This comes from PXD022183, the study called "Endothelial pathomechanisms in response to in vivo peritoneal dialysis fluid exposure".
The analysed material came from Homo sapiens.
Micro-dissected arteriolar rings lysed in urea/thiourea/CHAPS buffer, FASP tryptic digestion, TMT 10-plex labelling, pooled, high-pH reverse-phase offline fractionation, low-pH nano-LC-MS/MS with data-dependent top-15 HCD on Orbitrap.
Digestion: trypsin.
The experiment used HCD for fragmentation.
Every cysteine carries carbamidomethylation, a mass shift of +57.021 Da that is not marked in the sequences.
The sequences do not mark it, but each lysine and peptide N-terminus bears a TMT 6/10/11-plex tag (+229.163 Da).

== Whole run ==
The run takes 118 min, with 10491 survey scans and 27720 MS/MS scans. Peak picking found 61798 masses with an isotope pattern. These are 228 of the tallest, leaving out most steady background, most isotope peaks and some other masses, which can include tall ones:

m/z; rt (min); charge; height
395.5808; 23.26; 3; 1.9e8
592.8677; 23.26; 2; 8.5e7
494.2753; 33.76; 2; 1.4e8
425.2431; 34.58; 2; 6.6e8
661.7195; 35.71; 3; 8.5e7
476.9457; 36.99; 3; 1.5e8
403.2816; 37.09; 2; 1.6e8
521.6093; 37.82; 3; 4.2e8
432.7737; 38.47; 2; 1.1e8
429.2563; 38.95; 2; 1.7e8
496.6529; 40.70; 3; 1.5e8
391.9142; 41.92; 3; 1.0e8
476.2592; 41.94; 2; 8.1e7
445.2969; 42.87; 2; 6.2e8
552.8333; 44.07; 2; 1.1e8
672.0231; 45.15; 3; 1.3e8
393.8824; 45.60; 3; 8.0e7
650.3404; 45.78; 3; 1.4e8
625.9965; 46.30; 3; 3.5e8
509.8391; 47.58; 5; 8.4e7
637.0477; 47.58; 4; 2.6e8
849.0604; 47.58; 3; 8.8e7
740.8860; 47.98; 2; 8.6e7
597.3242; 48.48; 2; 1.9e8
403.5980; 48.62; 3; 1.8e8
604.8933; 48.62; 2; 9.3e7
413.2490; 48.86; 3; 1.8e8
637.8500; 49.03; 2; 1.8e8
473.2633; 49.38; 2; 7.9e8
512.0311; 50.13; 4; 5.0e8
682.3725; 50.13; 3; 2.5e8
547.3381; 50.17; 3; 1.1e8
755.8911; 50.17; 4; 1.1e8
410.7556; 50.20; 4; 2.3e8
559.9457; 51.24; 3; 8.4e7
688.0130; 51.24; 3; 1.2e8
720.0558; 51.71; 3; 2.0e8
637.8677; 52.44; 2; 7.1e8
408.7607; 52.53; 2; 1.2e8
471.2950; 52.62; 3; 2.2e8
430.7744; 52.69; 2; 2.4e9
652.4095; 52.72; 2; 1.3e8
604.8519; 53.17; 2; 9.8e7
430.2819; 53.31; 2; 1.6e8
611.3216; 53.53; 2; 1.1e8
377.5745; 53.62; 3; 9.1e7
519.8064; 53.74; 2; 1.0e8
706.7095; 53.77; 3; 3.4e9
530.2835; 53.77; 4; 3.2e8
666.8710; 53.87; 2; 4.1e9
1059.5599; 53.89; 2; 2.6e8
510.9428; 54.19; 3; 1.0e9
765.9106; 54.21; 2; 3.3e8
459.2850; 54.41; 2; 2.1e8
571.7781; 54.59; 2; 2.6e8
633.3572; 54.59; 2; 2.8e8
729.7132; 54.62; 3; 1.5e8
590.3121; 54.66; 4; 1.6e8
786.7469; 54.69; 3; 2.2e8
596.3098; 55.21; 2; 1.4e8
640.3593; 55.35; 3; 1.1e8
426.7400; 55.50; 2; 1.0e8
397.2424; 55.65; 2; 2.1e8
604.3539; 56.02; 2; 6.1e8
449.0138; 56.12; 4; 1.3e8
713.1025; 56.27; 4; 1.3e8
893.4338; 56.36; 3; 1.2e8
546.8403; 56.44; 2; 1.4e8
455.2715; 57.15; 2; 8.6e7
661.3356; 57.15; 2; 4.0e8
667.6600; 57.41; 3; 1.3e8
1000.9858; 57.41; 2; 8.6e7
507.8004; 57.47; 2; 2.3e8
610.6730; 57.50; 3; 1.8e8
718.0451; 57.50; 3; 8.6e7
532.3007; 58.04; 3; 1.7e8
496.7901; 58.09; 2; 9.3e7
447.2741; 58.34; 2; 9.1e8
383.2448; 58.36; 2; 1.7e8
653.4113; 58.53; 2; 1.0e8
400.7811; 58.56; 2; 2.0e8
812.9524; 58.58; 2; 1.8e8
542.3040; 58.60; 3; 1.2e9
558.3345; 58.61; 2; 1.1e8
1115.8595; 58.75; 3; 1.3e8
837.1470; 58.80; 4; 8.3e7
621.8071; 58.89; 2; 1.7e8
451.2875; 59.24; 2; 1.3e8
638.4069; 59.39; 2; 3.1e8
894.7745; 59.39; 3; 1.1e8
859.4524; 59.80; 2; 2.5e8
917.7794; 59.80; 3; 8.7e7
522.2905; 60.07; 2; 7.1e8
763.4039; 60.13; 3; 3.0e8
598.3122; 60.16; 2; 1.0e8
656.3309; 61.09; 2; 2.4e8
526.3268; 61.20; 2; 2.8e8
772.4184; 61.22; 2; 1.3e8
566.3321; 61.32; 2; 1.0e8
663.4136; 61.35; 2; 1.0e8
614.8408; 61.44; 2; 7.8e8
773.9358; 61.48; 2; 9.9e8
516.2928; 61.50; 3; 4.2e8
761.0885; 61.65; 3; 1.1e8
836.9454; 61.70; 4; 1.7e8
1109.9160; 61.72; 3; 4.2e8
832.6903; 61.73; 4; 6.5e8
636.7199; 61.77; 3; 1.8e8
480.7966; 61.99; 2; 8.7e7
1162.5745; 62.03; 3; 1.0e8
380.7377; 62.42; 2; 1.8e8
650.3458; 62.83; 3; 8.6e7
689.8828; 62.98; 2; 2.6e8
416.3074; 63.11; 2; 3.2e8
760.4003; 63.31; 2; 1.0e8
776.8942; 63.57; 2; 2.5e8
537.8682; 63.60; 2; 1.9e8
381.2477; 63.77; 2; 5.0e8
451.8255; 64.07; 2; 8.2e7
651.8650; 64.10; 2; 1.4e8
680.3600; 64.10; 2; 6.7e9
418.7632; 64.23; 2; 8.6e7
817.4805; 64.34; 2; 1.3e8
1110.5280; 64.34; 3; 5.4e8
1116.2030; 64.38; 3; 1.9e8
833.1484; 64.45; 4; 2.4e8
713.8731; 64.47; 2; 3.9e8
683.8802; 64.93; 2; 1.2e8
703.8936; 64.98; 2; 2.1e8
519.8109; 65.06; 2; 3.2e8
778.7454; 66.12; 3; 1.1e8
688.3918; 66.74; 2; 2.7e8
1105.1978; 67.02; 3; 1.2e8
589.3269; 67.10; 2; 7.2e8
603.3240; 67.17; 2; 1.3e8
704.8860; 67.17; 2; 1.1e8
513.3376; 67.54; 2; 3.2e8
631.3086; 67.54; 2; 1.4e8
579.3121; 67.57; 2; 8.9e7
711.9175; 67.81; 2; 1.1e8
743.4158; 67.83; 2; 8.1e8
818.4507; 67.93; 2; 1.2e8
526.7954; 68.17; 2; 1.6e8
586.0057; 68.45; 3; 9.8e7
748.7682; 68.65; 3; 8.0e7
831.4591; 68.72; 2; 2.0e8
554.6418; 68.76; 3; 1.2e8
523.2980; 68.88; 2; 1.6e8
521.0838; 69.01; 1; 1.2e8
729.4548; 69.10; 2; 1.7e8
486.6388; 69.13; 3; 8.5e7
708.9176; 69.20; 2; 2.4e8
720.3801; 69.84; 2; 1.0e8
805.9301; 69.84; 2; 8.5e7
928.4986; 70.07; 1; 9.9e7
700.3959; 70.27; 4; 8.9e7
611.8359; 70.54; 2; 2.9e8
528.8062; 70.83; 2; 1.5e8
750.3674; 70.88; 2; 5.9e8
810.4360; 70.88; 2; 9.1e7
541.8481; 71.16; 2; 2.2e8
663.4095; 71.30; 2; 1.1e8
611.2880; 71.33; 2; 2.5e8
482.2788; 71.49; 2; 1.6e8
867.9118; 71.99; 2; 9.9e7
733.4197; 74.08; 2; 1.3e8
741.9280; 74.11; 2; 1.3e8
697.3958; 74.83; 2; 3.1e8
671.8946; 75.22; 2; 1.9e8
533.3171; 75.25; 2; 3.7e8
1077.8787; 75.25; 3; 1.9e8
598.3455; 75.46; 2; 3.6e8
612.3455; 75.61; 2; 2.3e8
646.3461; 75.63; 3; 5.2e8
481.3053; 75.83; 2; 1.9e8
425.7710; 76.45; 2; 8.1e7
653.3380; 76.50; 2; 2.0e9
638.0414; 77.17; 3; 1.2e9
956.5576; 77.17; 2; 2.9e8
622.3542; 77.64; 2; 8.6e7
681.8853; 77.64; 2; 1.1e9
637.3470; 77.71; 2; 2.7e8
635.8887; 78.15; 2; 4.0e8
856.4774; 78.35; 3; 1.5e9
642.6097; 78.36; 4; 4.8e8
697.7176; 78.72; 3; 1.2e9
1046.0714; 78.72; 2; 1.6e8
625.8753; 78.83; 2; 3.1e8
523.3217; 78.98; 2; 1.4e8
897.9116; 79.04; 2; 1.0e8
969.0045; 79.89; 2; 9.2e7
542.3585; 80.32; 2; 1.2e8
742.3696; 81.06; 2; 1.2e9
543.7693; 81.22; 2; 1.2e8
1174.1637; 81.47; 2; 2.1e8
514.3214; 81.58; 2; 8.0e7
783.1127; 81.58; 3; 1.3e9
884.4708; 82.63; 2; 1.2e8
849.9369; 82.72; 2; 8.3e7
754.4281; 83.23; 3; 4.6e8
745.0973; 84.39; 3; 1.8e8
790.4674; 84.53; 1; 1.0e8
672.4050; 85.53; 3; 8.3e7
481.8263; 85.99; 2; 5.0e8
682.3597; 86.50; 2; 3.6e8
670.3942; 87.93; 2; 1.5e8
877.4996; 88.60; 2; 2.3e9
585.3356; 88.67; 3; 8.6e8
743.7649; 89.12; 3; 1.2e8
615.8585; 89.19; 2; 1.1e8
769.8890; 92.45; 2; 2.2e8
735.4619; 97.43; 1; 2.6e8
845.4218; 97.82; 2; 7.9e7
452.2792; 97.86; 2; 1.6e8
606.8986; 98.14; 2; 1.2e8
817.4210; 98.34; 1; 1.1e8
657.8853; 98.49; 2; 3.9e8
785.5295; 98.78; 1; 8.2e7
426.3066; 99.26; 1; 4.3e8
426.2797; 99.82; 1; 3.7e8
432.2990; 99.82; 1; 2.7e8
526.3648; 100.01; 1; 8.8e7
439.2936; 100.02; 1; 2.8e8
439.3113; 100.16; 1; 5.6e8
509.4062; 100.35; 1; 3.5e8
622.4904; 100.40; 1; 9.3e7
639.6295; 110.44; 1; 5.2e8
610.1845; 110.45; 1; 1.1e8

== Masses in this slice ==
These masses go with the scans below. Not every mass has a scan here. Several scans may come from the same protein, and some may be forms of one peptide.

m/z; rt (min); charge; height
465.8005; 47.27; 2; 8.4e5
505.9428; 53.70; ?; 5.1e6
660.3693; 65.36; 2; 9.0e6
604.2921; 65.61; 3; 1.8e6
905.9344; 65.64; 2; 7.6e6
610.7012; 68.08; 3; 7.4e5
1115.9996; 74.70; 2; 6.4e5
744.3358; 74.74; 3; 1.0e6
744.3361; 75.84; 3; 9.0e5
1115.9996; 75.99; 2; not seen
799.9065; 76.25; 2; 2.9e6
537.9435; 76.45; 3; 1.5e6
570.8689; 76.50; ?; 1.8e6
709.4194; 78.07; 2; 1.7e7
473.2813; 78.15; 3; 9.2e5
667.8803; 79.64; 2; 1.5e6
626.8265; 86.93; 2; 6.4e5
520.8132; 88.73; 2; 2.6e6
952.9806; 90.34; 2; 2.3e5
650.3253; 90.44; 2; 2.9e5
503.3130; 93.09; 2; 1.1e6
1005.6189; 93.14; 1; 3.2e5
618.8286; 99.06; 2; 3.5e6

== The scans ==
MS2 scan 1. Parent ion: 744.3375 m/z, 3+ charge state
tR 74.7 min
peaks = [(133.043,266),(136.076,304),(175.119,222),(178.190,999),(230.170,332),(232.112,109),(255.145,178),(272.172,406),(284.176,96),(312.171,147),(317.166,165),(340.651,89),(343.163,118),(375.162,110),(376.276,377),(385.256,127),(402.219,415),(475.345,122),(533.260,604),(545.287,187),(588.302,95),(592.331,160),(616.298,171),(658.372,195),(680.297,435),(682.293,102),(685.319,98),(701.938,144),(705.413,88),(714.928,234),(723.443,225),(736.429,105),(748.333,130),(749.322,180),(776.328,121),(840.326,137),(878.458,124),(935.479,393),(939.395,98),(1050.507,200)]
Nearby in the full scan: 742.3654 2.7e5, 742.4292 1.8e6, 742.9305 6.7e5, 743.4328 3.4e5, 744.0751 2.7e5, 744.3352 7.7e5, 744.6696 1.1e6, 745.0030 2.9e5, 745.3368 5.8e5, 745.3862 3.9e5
Top candidate: GDMM[+15.9949]CVNQN[+0.9840]GGYLCIPR
Certainty: very strong
Protein: Fibulin-5 (FBLN5, Q9UBX5)
Fragment assignments: 175.119: y(1), 272.172: y(2), 385.256: y(3), 545.287: y(4), 658.372: y(5), 878.458: y(7), 935.479: y(8), 1050.507: y(9), 402.219: b(2), 533.260: b(3), 680.297: b(4), 840.326: b(5), 939.395: b(6), 255.145: y(2)-17, 616.298: b(4)-64, 776.328: b(5)-64, 133.043: imm. C(cam), 136.076: imm. Y, 230.170: intact tag

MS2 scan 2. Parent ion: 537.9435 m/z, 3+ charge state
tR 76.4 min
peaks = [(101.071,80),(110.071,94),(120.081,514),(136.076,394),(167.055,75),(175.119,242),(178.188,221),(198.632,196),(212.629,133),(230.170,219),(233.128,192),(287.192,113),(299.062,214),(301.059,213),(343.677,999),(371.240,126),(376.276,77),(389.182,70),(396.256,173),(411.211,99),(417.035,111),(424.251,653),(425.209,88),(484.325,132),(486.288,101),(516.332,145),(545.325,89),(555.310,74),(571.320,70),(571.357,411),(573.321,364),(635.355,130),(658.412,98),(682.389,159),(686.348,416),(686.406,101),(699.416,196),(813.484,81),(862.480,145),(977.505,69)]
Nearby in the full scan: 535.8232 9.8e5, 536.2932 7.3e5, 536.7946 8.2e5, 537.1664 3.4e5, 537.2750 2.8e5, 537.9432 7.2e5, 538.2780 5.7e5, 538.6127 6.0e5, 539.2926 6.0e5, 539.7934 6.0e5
Top candidate: GHFDYQSLLM[+15.9949]R
Certainty: very strong
Protein: Ubiquitin-conjugating enzyme E2 Z (UBE2Z, Q9H832)
Fragment assignments: 175.119: y(1), 635.355: y(5), 287.192: b(1), 424.251: b(2), 212.629: b(2)^2+, 571.320: b(3), 686.348: b(4), 343.677: b(4)^2+, 425.209: b(5)^2+, 371.240: y(3)-64, 484.325: y(4)-64, 571.357: y(5)-64, 699.416: y(6)-64, 862.480: y(7)-64, 977.505: y(8)-64, 396.256: a(2), 101.071: imm. Q, 110.071: imm. H, 120.081: imm. F, 136.076: imm. Y, 230.170: intact tag

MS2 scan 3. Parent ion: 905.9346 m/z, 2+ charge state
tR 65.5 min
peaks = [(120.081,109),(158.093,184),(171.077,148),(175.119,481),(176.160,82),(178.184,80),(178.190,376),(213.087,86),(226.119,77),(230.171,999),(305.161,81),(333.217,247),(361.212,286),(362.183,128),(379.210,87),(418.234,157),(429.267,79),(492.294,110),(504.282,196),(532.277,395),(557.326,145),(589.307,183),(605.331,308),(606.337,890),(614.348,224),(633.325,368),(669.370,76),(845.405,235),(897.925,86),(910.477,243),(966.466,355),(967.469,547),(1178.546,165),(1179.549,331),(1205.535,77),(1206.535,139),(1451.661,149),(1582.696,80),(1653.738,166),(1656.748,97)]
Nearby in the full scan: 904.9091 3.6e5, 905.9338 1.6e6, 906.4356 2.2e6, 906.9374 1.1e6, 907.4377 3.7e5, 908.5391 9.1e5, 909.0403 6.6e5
Top candidate: MGNTPDSASDNLGFR
Certainty: very strong
Protein: Inactive C-alpha-formylglycine-generating enzyme 2 (SUMF2, Q8NBJ7)
Fragment assignments: 175.119: y(1), 379.210: y(3), 492.294: y(4), 606.337: y(5), 966.466: y(9), 1178.546: y(11), 361.212: b(1), 418.234: b(2), 532.277: b(3), 633.325: b(4), 845.405: b(6), 1205.535: b(10), 158.093: y(1)-17, 305.161: y(2)-17, 362.183: y(3)-17, 589.307: y(5)-17, 333.217: a(1), 504.282: a(3), 605.331: a(4), 213.087: int(PD), 120.081: imm. F, 230.171: intact tag

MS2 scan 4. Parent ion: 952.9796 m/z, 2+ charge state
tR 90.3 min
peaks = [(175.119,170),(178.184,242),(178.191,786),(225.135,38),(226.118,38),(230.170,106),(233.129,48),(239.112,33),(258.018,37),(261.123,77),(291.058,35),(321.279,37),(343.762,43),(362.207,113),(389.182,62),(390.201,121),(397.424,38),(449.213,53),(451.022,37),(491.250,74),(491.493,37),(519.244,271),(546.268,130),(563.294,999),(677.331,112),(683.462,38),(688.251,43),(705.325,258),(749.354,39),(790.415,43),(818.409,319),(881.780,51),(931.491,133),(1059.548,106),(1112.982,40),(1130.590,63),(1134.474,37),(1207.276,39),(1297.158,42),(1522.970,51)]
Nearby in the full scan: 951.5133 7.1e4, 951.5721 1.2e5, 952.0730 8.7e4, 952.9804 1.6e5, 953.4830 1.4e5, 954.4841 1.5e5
Top candidate: CEWLIQAPDPYQR
Certainty: very strong
Protein: Neuropilin-1 (NRP1, O14786)
Fragment assignments: 175.119: y(1), 563.294: y(4), 390.201: b(1), 519.244: b(2), 705.325: b(3), 818.409: b(4), 931.491: b(5), 1059.548: b(6), 1130.590: b(7), 449.213: y(3)-17, 546.268: y(4)-17, 362.207: a(1), 491.250: a(2), 677.331: a(3), 790.415: a(4), 233.129: int(PY-28), 261.123: int(PY), 389.182: int(PYQ), 230.170: intact tag

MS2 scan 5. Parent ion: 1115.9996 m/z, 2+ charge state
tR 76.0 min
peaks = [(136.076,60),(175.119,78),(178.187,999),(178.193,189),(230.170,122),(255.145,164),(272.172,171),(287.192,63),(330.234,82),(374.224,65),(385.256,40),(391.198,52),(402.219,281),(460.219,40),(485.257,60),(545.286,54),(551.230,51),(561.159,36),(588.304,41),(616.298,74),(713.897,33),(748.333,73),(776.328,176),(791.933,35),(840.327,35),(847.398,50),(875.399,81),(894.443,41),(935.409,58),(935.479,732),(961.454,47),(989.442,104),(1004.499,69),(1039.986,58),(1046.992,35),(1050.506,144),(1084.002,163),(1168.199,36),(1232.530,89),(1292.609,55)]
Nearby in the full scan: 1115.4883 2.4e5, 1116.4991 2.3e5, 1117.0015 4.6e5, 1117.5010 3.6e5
The same neutral mass as scan 1, in a different charge state. A modification may sit on another residue here, which would move the fragments between the two sites. The peaks in common include that scan's b(2), b(5), y(1), y(2), y(3), y(4), y(8) and y(9).
Top candidate: GDM[+15.9949]MCVNQN[+0.9840]GGYLCIPR
Certainty: strong
Protein: Fibulin-5 (FBLN5, Q9UBX5)
Fragment assignments: 175.119: y(1), 272.172: y(2), 385.256: y(3), 545.286: y(4), 935.479: y(8), 1050.506: y(9), 1292.609: y(11), 287.192: b(1), 402.219: b(2), 840.327: b(5), 255.145: y(2)-17, 485.257: b(3)-64, 616.298: b(4)-64, 776.328: b(5)-64, 875.399: b(6)-64, 989.442: b(7)-64, 1232.530: b(9)-64, 374.224: a(2), 1084.002: prec-64^2+, 391.198: int(GGYL), 136.076: imm. Y, 230.170: intact tag

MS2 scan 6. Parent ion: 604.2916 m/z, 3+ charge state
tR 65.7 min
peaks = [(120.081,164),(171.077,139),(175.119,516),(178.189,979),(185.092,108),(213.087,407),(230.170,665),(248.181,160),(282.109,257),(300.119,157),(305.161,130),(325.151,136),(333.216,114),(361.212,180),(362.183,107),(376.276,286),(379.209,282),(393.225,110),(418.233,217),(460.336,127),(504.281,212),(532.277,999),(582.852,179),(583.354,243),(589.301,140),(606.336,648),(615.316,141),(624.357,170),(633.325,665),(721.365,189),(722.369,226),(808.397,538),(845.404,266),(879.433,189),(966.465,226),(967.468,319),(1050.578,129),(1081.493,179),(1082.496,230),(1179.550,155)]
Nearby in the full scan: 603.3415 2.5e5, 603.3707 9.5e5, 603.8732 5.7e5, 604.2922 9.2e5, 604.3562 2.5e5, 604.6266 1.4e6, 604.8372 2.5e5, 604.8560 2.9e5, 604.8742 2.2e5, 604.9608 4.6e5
The same neutral mass as scan 3, at another charge and at about the same time. The peaks in common include scan 3's b(2), b(3), b(4), b(6), y(1), y(3), y(5) and y(9).
Top candidate: MGNTPDSASDNLGFR
Certainty: very strong
Protein: Inactive C-alpha-formylglycine-generating enzyme 2 (SUMF2, Q8NBJ7)
Fragment assignments: 175.119: y(1), 379.209: y(3), 606.336: y(5), 721.365: y(6), 808.397: y(7), 879.433: y(8), 966.465: y(9), 1081.493: y(10), 361.212: b(1), 418.233: b(2), 532.277: b(3), 633.325: b(4), 845.404: b(6), 305.161: y(2)-17, 362.183: y(3)-17, 615.316: b(4)-18, 333.216: a(1), 504.281: a(3), 185.092: int(PD-28), 213.087: int(PD), 282.109: int(PDS-18), 300.119: int(PDS), 120.081: imm. F, 230.170: intact tag, 1082.496: y(10) isotope

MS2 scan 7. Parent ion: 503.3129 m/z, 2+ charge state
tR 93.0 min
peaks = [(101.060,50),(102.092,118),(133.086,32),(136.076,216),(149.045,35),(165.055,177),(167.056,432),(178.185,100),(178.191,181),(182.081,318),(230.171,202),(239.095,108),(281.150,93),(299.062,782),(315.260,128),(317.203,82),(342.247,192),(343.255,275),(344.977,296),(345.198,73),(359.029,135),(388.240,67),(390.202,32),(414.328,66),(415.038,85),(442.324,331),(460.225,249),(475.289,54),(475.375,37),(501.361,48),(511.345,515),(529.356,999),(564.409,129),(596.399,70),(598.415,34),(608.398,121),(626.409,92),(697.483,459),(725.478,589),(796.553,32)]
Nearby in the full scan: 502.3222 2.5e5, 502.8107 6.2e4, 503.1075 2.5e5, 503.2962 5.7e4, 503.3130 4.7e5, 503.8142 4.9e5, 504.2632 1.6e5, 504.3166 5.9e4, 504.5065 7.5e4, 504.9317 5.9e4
Top candidate: LVSPVVY
Certainty: very strong
Protein: Neuropilin-1 (NRP1, O14786)
Fragment assignments: 182.081: y(1), 281.150: y(2), 343.255: b(1), 442.324: b(2), 529.356: b(3), 626.409: b(4), 725.478: b(5), 511.345: b(3)-18, 608.398: b(4)-18, 315.260: a(1), 414.328: a(2), 501.361: a(3), 598.415: a(4), 697.483: a(5), 136.076: imm. Y, 230.171: intact tag

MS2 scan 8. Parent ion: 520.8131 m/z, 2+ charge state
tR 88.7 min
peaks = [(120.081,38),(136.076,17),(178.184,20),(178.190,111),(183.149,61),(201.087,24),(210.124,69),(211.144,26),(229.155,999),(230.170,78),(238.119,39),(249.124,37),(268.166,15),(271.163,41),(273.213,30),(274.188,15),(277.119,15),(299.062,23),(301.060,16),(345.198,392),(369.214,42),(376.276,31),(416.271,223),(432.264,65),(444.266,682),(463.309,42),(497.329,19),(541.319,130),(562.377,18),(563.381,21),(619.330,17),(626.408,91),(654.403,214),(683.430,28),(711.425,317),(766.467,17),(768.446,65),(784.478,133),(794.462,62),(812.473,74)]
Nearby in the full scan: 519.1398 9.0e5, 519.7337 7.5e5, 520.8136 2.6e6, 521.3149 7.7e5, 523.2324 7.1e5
Top candidate: DVPLGTPL
Certainty: very strong
Protein: Dihydrolipoyllysine-residue acetyltransferase component of pyruvate dehydrogenase complex, mitochondrial (DLAT, P10515)
Fragment assignments: 229.155: y(2), 345.198: b(1), 444.266: b(2), 541.319: b(3), 654.403: b(4), 711.425: b(5), 812.473: b(6), 211.144: y(2)-18, 369.214: y(4)-18, 794.462: b(6)-18, 416.271: a(2), 626.408: a(4), 683.430: a(5), 784.478: a(6), 268.166: int(PLG), 230.170: intact tag

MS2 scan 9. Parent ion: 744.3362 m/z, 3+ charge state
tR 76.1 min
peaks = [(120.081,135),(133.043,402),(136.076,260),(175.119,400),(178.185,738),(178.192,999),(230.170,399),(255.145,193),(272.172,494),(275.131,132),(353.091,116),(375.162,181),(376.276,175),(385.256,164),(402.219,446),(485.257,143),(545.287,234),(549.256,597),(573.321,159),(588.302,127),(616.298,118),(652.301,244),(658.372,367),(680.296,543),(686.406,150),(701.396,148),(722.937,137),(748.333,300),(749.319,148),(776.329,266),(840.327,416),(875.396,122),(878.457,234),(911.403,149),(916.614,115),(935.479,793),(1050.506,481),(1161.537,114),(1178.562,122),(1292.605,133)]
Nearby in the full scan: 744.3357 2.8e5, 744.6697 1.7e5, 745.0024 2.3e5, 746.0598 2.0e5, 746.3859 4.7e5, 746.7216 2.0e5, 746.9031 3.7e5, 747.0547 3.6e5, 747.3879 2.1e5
Same neutral mass as scan 5, in a different charge state and at about the same time. Shared peaks include that scan's b(5), y(1), y(2), y(3), y(4), y(8), y(9) and y(11).
Top candidate: GDM[+15.9949]MCVNQN[+0.9840]GGYLCIPR
Certainty: very strong
Protein: Fibulin-5 (FBLN5, Q9UBX5)
Fragment assignments: 175.119: y(1), 272.172: y(2), 385.256: y(3), 545.287: y(4), 658.372: y(5), 878.457: y(7), 935.479: y(8), 1050.506: y(9), 1178.562: y(10), 1292.605: y(11), 402.219: b(2), 549.256: b(3), 680.296: b(4), 840.327: b(5), 255.145: y(2)-17, 1161.537: y(10)-17, 485.257: b(3)-64, 616.298: b(4)-64, 776.329: b(5)-64, 875.396: b(6)-64, 652.301: a(4), 133.043: imm. C(cam), 136.076: imm. Y, 230.170: intact tag

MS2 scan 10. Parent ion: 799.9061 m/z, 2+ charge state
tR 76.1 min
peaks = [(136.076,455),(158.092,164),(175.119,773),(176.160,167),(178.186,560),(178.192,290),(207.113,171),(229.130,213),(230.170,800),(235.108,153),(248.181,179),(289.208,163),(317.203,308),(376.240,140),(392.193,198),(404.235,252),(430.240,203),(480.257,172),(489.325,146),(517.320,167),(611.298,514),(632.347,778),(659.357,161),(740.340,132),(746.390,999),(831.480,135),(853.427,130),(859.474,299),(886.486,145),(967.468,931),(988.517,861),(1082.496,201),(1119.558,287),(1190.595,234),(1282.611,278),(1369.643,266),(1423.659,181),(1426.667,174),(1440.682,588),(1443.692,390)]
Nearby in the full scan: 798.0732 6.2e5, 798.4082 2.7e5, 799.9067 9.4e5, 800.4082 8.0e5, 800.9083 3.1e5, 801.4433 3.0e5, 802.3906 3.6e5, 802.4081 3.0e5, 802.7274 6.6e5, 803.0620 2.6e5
Top candidate: SSLDNIEMAYAR
Certainty: very strong
Protein: Nuclear pore complex protein Nup93 (NUP93, Q8N1F7)
Fragment assignments: 175.119: y(1), 480.257: y(4), 611.298: y(5), 740.340: y(6), 853.427: y(7), 967.468: y(8), 1082.496: y(9), 1282.611: y(11), 317.203: b(1), 404.235: b(2), 517.320: b(3), 632.347: b(4), 746.390: b(5), 859.474: b(6), 988.517: b(7), 1119.558: b(8), 1190.595: b(9), 158.092: y(1)-17, 229.130: y(2)-17, 392.193: y(3)-17, 289.208: a(1), 376.240: a(2), 489.325: a(3), 831.480: a(6), 207.113: int(AY-28), 235.108: int(AY), 136.076: imm. Y, 230.170: intact tag

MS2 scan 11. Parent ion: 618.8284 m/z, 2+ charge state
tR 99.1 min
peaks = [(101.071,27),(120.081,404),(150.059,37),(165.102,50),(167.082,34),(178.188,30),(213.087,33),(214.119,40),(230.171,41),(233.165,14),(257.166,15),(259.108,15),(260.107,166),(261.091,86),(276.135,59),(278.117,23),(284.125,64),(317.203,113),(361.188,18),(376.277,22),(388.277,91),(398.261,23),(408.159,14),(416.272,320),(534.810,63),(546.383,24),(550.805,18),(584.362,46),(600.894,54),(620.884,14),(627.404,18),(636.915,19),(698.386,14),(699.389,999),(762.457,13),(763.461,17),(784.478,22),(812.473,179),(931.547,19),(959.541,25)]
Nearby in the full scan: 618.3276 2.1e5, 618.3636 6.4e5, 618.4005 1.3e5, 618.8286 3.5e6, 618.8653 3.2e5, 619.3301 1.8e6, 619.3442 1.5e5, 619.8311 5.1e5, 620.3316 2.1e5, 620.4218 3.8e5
Top candidate: SVPADIFQM
Certainty: very strong
Protein: Fibulin-5 (FBLN5, Q9UBX5)
Fragment assignments: 150.059: y(1), 278.117: y(2), 317.203: b(1), 416.272: b(2), 584.362: b(4), 699.389: b(5), 812.473: b(6), 959.541: b(7), 260.107: y(2)-18, 261.091: y(2)-17, 408.159: y(3)-17, 398.261: b(2)-18, 388.277: a(2), 784.478: a(6), 931.547: a(7), 276.135: int(FQ), 284.125: int(PAD), 101.071: imm. Q, 120.081: imm. F, 230.171: intact tag

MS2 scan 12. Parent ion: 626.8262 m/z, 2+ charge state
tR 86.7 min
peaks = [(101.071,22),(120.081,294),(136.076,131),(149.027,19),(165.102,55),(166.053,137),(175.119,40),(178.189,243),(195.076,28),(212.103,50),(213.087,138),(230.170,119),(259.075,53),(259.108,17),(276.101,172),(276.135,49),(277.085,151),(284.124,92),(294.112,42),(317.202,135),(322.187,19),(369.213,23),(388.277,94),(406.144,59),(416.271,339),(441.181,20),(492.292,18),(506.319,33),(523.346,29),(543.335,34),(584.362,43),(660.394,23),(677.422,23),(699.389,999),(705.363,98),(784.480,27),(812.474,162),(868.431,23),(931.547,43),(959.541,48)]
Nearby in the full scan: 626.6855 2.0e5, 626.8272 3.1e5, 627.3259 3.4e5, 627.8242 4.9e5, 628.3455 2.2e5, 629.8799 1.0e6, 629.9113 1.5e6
Compared with scan 11, this peptide measures about 16.00 Da heavier. The peaks in common include that scan's b(1), b(2), b(4), b(5), b(6) and b(7). Moved by the same mass: scan 11's y(1) to 166.053, y(2) to 294.112.
Top candidate: SVPADIFQM[+15.9949]
Certainty: very strong
Protein: Fibulin-5 (FBLN5, Q9UBX5)
Fragment assignments: 166.053: y(1), 294.112: y(2), 441.181: y(3), 317.202: b(1), 416.271: b(2), 584.362: b(4), 699.389: b(5), 812.474: b(6), 959.541: b(7), 276.101: y(2)-18, 277.085: y(2)-17, 388.277: a(2), 784.480: a(6), 931.547: a(7), 276.135: int(FQ), 284.124: int(PAD), 101.071: imm. Q, 120.081: imm. F, 230.170: intact tag

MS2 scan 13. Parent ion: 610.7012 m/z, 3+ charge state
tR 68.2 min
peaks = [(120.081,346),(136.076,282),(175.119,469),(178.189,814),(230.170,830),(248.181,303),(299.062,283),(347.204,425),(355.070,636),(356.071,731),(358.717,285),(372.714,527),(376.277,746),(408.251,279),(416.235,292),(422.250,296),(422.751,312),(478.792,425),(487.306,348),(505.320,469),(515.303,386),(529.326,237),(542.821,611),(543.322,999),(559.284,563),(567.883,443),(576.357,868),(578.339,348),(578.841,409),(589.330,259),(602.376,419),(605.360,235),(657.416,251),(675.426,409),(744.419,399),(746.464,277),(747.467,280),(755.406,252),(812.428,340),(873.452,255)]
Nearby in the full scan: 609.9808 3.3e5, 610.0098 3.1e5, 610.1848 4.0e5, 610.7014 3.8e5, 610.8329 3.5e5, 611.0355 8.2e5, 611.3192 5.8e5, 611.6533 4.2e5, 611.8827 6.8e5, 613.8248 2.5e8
Top candidate: RTQEVLQAVAEK
Certainty: very strong
Protein: A-kinase anchor protein 12 (AKAP12, Q02952)
Fragment assignments: 376.277: y(1), 505.320: y(2), 576.357: y(3), 675.426: y(4), 746.464: y(5), 744.419: b(4), 372.714: b(4)^2+, 422.250: b(5)^2+, 478.792: b(6)^2+, 542.821: b(7)^2+, 578.339: b(8)^2+, 487.306: y(2)-18, 657.416: y(4)-18, 230.170: intact tag, 422.751: b(5)^2+ isotope, 578.841: b(8)^2+ isotope

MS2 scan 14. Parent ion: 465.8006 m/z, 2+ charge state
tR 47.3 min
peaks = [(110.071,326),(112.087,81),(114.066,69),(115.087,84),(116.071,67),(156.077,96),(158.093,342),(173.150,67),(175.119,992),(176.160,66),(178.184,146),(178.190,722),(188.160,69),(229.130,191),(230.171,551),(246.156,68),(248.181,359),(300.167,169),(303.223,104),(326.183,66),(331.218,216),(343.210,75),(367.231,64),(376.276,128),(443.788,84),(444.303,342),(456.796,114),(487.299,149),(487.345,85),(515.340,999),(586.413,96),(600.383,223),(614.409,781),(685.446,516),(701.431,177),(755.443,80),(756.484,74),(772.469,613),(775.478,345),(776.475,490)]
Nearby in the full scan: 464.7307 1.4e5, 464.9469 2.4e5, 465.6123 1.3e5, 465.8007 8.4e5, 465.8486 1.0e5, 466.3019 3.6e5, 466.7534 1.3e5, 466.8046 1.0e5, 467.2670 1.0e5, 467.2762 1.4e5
Top candidate: TLAVAAR
Certainty: very strong
Protein: Myosin-14 (MYH14, Q7Z406)
Fragment assignments: 175.119: y(1), 246.156: y(2), 487.299: y(5), 600.383: y(6), 331.218: b(1), 444.303: b(2), 515.340: b(3), 614.409: b(4), 685.446: b(5), 756.484: b(6), 158.093: y(1)-17, 229.130: y(2)-17, 300.167: y(3)-17, 303.223: a(1), 487.345: a(3), 586.413: a(4), 456.796: prec-18^2+, 112.087: imm. R-17, 230.171: intact tag

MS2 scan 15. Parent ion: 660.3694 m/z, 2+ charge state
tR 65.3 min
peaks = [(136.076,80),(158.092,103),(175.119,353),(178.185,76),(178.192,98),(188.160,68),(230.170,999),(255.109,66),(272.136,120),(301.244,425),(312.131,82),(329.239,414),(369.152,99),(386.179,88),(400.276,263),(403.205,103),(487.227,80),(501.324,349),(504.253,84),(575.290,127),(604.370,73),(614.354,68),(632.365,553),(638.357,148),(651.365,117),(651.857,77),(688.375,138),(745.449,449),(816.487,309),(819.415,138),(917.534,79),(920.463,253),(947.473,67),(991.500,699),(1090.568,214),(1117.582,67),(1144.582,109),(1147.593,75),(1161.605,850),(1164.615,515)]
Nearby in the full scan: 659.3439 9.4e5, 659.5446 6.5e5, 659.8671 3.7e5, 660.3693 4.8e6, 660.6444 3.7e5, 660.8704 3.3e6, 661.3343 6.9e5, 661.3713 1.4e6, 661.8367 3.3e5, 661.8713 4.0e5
Top candidate: VATMLATGGNR
Certainty: very strong
Protein: Growth hormone-inducible transmembrane protein (GHITM, Q9H3K2)
Fragment assignments: 175.119: y(1), 403.205: y(4), 504.253: y(5), 575.290: y(6), 688.375: y(7), 819.415: y(8), 920.463: y(9), 991.500: y(10), 329.239: b(1), 400.276: b(2), 501.324: b(3), 632.365: b(4), 745.449: b(5), 816.487: b(6), 917.534: b(7), 158.092: y(1)-17, 272.136: y(2)-17, 386.179: y(4)-17, 487.227: y(5)-17, 614.354: b(4)-18, 301.244: a(1), 604.370: a(4), 651.365: prec-18^2+, 651.857: prec-17^2+, 230.170: intact tag

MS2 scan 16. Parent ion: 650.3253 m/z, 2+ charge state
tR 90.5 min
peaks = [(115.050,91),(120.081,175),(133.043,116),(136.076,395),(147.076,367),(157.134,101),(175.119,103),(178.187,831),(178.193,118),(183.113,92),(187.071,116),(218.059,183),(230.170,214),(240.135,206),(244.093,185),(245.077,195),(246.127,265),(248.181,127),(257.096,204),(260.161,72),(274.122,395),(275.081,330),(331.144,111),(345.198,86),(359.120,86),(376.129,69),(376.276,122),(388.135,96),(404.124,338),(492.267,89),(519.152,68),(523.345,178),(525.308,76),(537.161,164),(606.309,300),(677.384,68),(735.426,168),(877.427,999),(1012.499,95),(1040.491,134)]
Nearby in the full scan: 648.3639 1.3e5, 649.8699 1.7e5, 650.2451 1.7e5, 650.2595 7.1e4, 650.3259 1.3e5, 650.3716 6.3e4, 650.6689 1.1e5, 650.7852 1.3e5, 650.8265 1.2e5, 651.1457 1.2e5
Top candidate: DFNVGDYIQ
Certainty: very strong
Protein: Glycogen phosphorylase, liver form (PYGL, P06737)
Fragment assignments: 147.076: y(1), 260.161: y(2), 345.198: b(1), 492.267: b(2), 606.309: b(3), 877.427: b(6), 1040.491: b(7), 1012.499: a(7), 120.081: imm. F, 136.076: imm. Y, 230.170: intact tag

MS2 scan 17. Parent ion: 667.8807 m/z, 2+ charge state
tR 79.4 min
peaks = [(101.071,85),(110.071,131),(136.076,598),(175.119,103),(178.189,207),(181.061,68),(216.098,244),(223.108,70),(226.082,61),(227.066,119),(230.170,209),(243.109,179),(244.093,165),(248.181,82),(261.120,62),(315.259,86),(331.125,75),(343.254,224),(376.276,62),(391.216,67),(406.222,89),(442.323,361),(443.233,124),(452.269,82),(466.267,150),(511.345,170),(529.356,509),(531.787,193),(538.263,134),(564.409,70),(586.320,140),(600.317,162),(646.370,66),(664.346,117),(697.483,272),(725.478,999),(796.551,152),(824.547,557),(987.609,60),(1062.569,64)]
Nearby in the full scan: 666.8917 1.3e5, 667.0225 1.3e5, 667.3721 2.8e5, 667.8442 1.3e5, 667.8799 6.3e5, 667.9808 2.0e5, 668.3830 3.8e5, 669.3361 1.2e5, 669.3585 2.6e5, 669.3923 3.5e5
Relative to scan 7, the neutral mass is about 329.14 Da heavier. Recurring here: scan 7's b(1), b(2), b(3) and b(5).
Top candidate: LVSPVVYSQN
Certainty: very strong
Protein: Neuropilin-1 (NRP1, O14786)
Fragment assignments: 261.120: y(2), 343.254: b(1), 442.323: b(2), 529.356: b(3), 725.478: b(5), 824.547: b(6), 987.609: b(7), 243.109: y(2)-18, 244.093: y(2)-17, 331.125: y(3)-17, 511.345: b(3)-18, 315.259: a(1), 697.483: a(5), 796.551: a(6), 216.098: int(SQ), 101.071: imm. Q, 136.076: imm. Y, 230.170: intact tag

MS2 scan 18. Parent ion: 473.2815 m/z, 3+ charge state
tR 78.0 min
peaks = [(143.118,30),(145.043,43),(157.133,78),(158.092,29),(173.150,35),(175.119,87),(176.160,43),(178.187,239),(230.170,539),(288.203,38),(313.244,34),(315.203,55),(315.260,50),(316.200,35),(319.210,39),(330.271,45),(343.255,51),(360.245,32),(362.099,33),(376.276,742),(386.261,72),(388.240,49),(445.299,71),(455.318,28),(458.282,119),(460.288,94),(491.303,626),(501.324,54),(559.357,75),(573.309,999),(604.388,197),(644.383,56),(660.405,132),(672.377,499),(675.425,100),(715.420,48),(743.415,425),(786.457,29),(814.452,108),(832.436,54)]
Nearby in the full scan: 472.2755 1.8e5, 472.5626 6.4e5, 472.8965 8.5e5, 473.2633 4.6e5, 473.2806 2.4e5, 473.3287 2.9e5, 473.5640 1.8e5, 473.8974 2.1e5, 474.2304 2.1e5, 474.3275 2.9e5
Top candidate: IDDVAALDK
Certainty: very strong
Protein: Glycogen phosphorylase, liver form (PYGL, P06737)
Fragment assignments: 376.276: y(1), 491.303: y(2), 604.388: y(3), 675.425: y(4), 343.255: b(1), 458.282: b(2), 573.309: b(3), 672.377: b(4), 743.415: b(5), 814.452: b(6), 315.260: a(1), 644.383: a(4), 715.420: a(5), 786.457: a(6), 230.170: intact tag

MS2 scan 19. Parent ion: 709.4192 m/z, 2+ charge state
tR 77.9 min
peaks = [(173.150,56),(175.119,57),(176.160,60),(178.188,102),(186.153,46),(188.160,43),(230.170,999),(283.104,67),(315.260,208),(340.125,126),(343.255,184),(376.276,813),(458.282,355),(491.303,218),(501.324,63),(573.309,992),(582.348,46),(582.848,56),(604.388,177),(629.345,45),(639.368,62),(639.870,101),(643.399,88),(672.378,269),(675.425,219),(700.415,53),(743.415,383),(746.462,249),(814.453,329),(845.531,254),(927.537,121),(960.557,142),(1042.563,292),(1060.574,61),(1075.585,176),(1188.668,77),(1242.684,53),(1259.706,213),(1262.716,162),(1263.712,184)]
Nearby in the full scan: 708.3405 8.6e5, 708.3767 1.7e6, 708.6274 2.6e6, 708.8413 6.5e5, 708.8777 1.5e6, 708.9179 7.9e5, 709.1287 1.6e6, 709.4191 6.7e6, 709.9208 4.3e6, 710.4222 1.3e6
Same neutral mass as scan 18, at another charge and at about the same time. Recurring here: scan 18's b(3), b(4), b(5), b(6), y(1), y(2), y(3) and y(4).
Top candidate: IDDVAALDK
Certainty: very strong
Protein: Glycogen phosphorylase, liver form (PYGL, P06737)
Fragment assignments: 376.276: y(1), 491.303: y(2), 604.388: y(3), 675.425: y(4), 746.462: y(5), 845.531: y(6), 960.557: y(7), 1075.585: y(8), 343.255: b(1), 458.282: b(2), 573.309: b(3), 672.378: b(4), 743.415: b(5), 814.453: b(6), 927.537: b(7), 1042.563: b(8), 315.260: a(1), 700.415: prec-18^2+, 230.170: intact tag

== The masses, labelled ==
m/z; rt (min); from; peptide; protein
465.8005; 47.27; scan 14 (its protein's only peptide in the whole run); TLAVAAR; MYH14 (rests on one peptide)
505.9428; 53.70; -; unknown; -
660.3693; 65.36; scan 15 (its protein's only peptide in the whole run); VATMLATGGNR; GHITM (rests on one peptide)
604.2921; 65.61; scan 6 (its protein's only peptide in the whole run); MGNTPDSASDNLGFR; SUMF2 (rests on one peptide)
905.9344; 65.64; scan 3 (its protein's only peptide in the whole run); MGNTPDSASDNLGFR; SUMF2 (rests on one peptide)
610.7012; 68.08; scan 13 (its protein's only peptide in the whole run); RTQEVLQAVAEK; AKAP12 (rests on one peptide)
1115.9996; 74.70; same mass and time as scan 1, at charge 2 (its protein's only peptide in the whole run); GDMM[+15.9949]CVNQN[+0.9840]GGYLCIPR; FBLN5 (rests on one peptide)
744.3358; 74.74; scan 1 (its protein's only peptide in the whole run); GDMM[+15.9949]CVNQN[+0.9840]GGYLCIPR; FBLN5 (rests on one peptide)
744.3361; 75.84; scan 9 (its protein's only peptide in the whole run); GDM[+15.9949]MCVNQN[+0.9840]GGYLCIPR; FBLN5 (rests on one peptide)
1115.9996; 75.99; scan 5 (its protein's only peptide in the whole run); GDM[+15.9949]MCVNQN[+0.9840]GGYLCIPR; FBLN5 (rests on one peptide)
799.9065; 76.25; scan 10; SSLDNIEMAYAR; NUP93
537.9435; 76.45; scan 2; GHFDYQSLLM[+15.9949]R; UBE2Z
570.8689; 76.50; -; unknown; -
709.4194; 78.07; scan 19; IDDVAALDK; PYGL
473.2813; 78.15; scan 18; IDDVAALDK; PYGL
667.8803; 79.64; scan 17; LVSPVVYSQN; NRP1
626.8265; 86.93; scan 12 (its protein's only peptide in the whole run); SVPADIFQM[+15.9949]; FBLN5 (rests on one peptide)
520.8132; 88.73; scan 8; DVPLGTPL; DLAT
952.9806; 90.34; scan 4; CEWLIQAPDPYQR; NRP1
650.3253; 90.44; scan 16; DFNVGDYIQ; PYGL
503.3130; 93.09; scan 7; LVSPVVY; NRP1
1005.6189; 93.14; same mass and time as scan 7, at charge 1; LVSPVVY; NRP1
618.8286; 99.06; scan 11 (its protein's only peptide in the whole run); SVPADIFQM; FBLN5 (rests on one peptide)

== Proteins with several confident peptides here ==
- Scans 1, 5, 9, 11 and 12: 2 peptides of Fibulin-5 (FBLN5, Q9UBX5). These scans cover residues 55-71 and 360-368 of its 448 residues.
- Scans 4, 7 and 17: 3 peptides of Neuropilin-1 (NRP1, O14786). These scans cover residues 54-66 and 708-717 of its 923 residues.
- Scans 16, 18 and 19: 2 peptides of Glycogen phosphorylase, liver form (PYGL, P06737). These scans cover residues 257-265 and 716-724 of its 847 residues.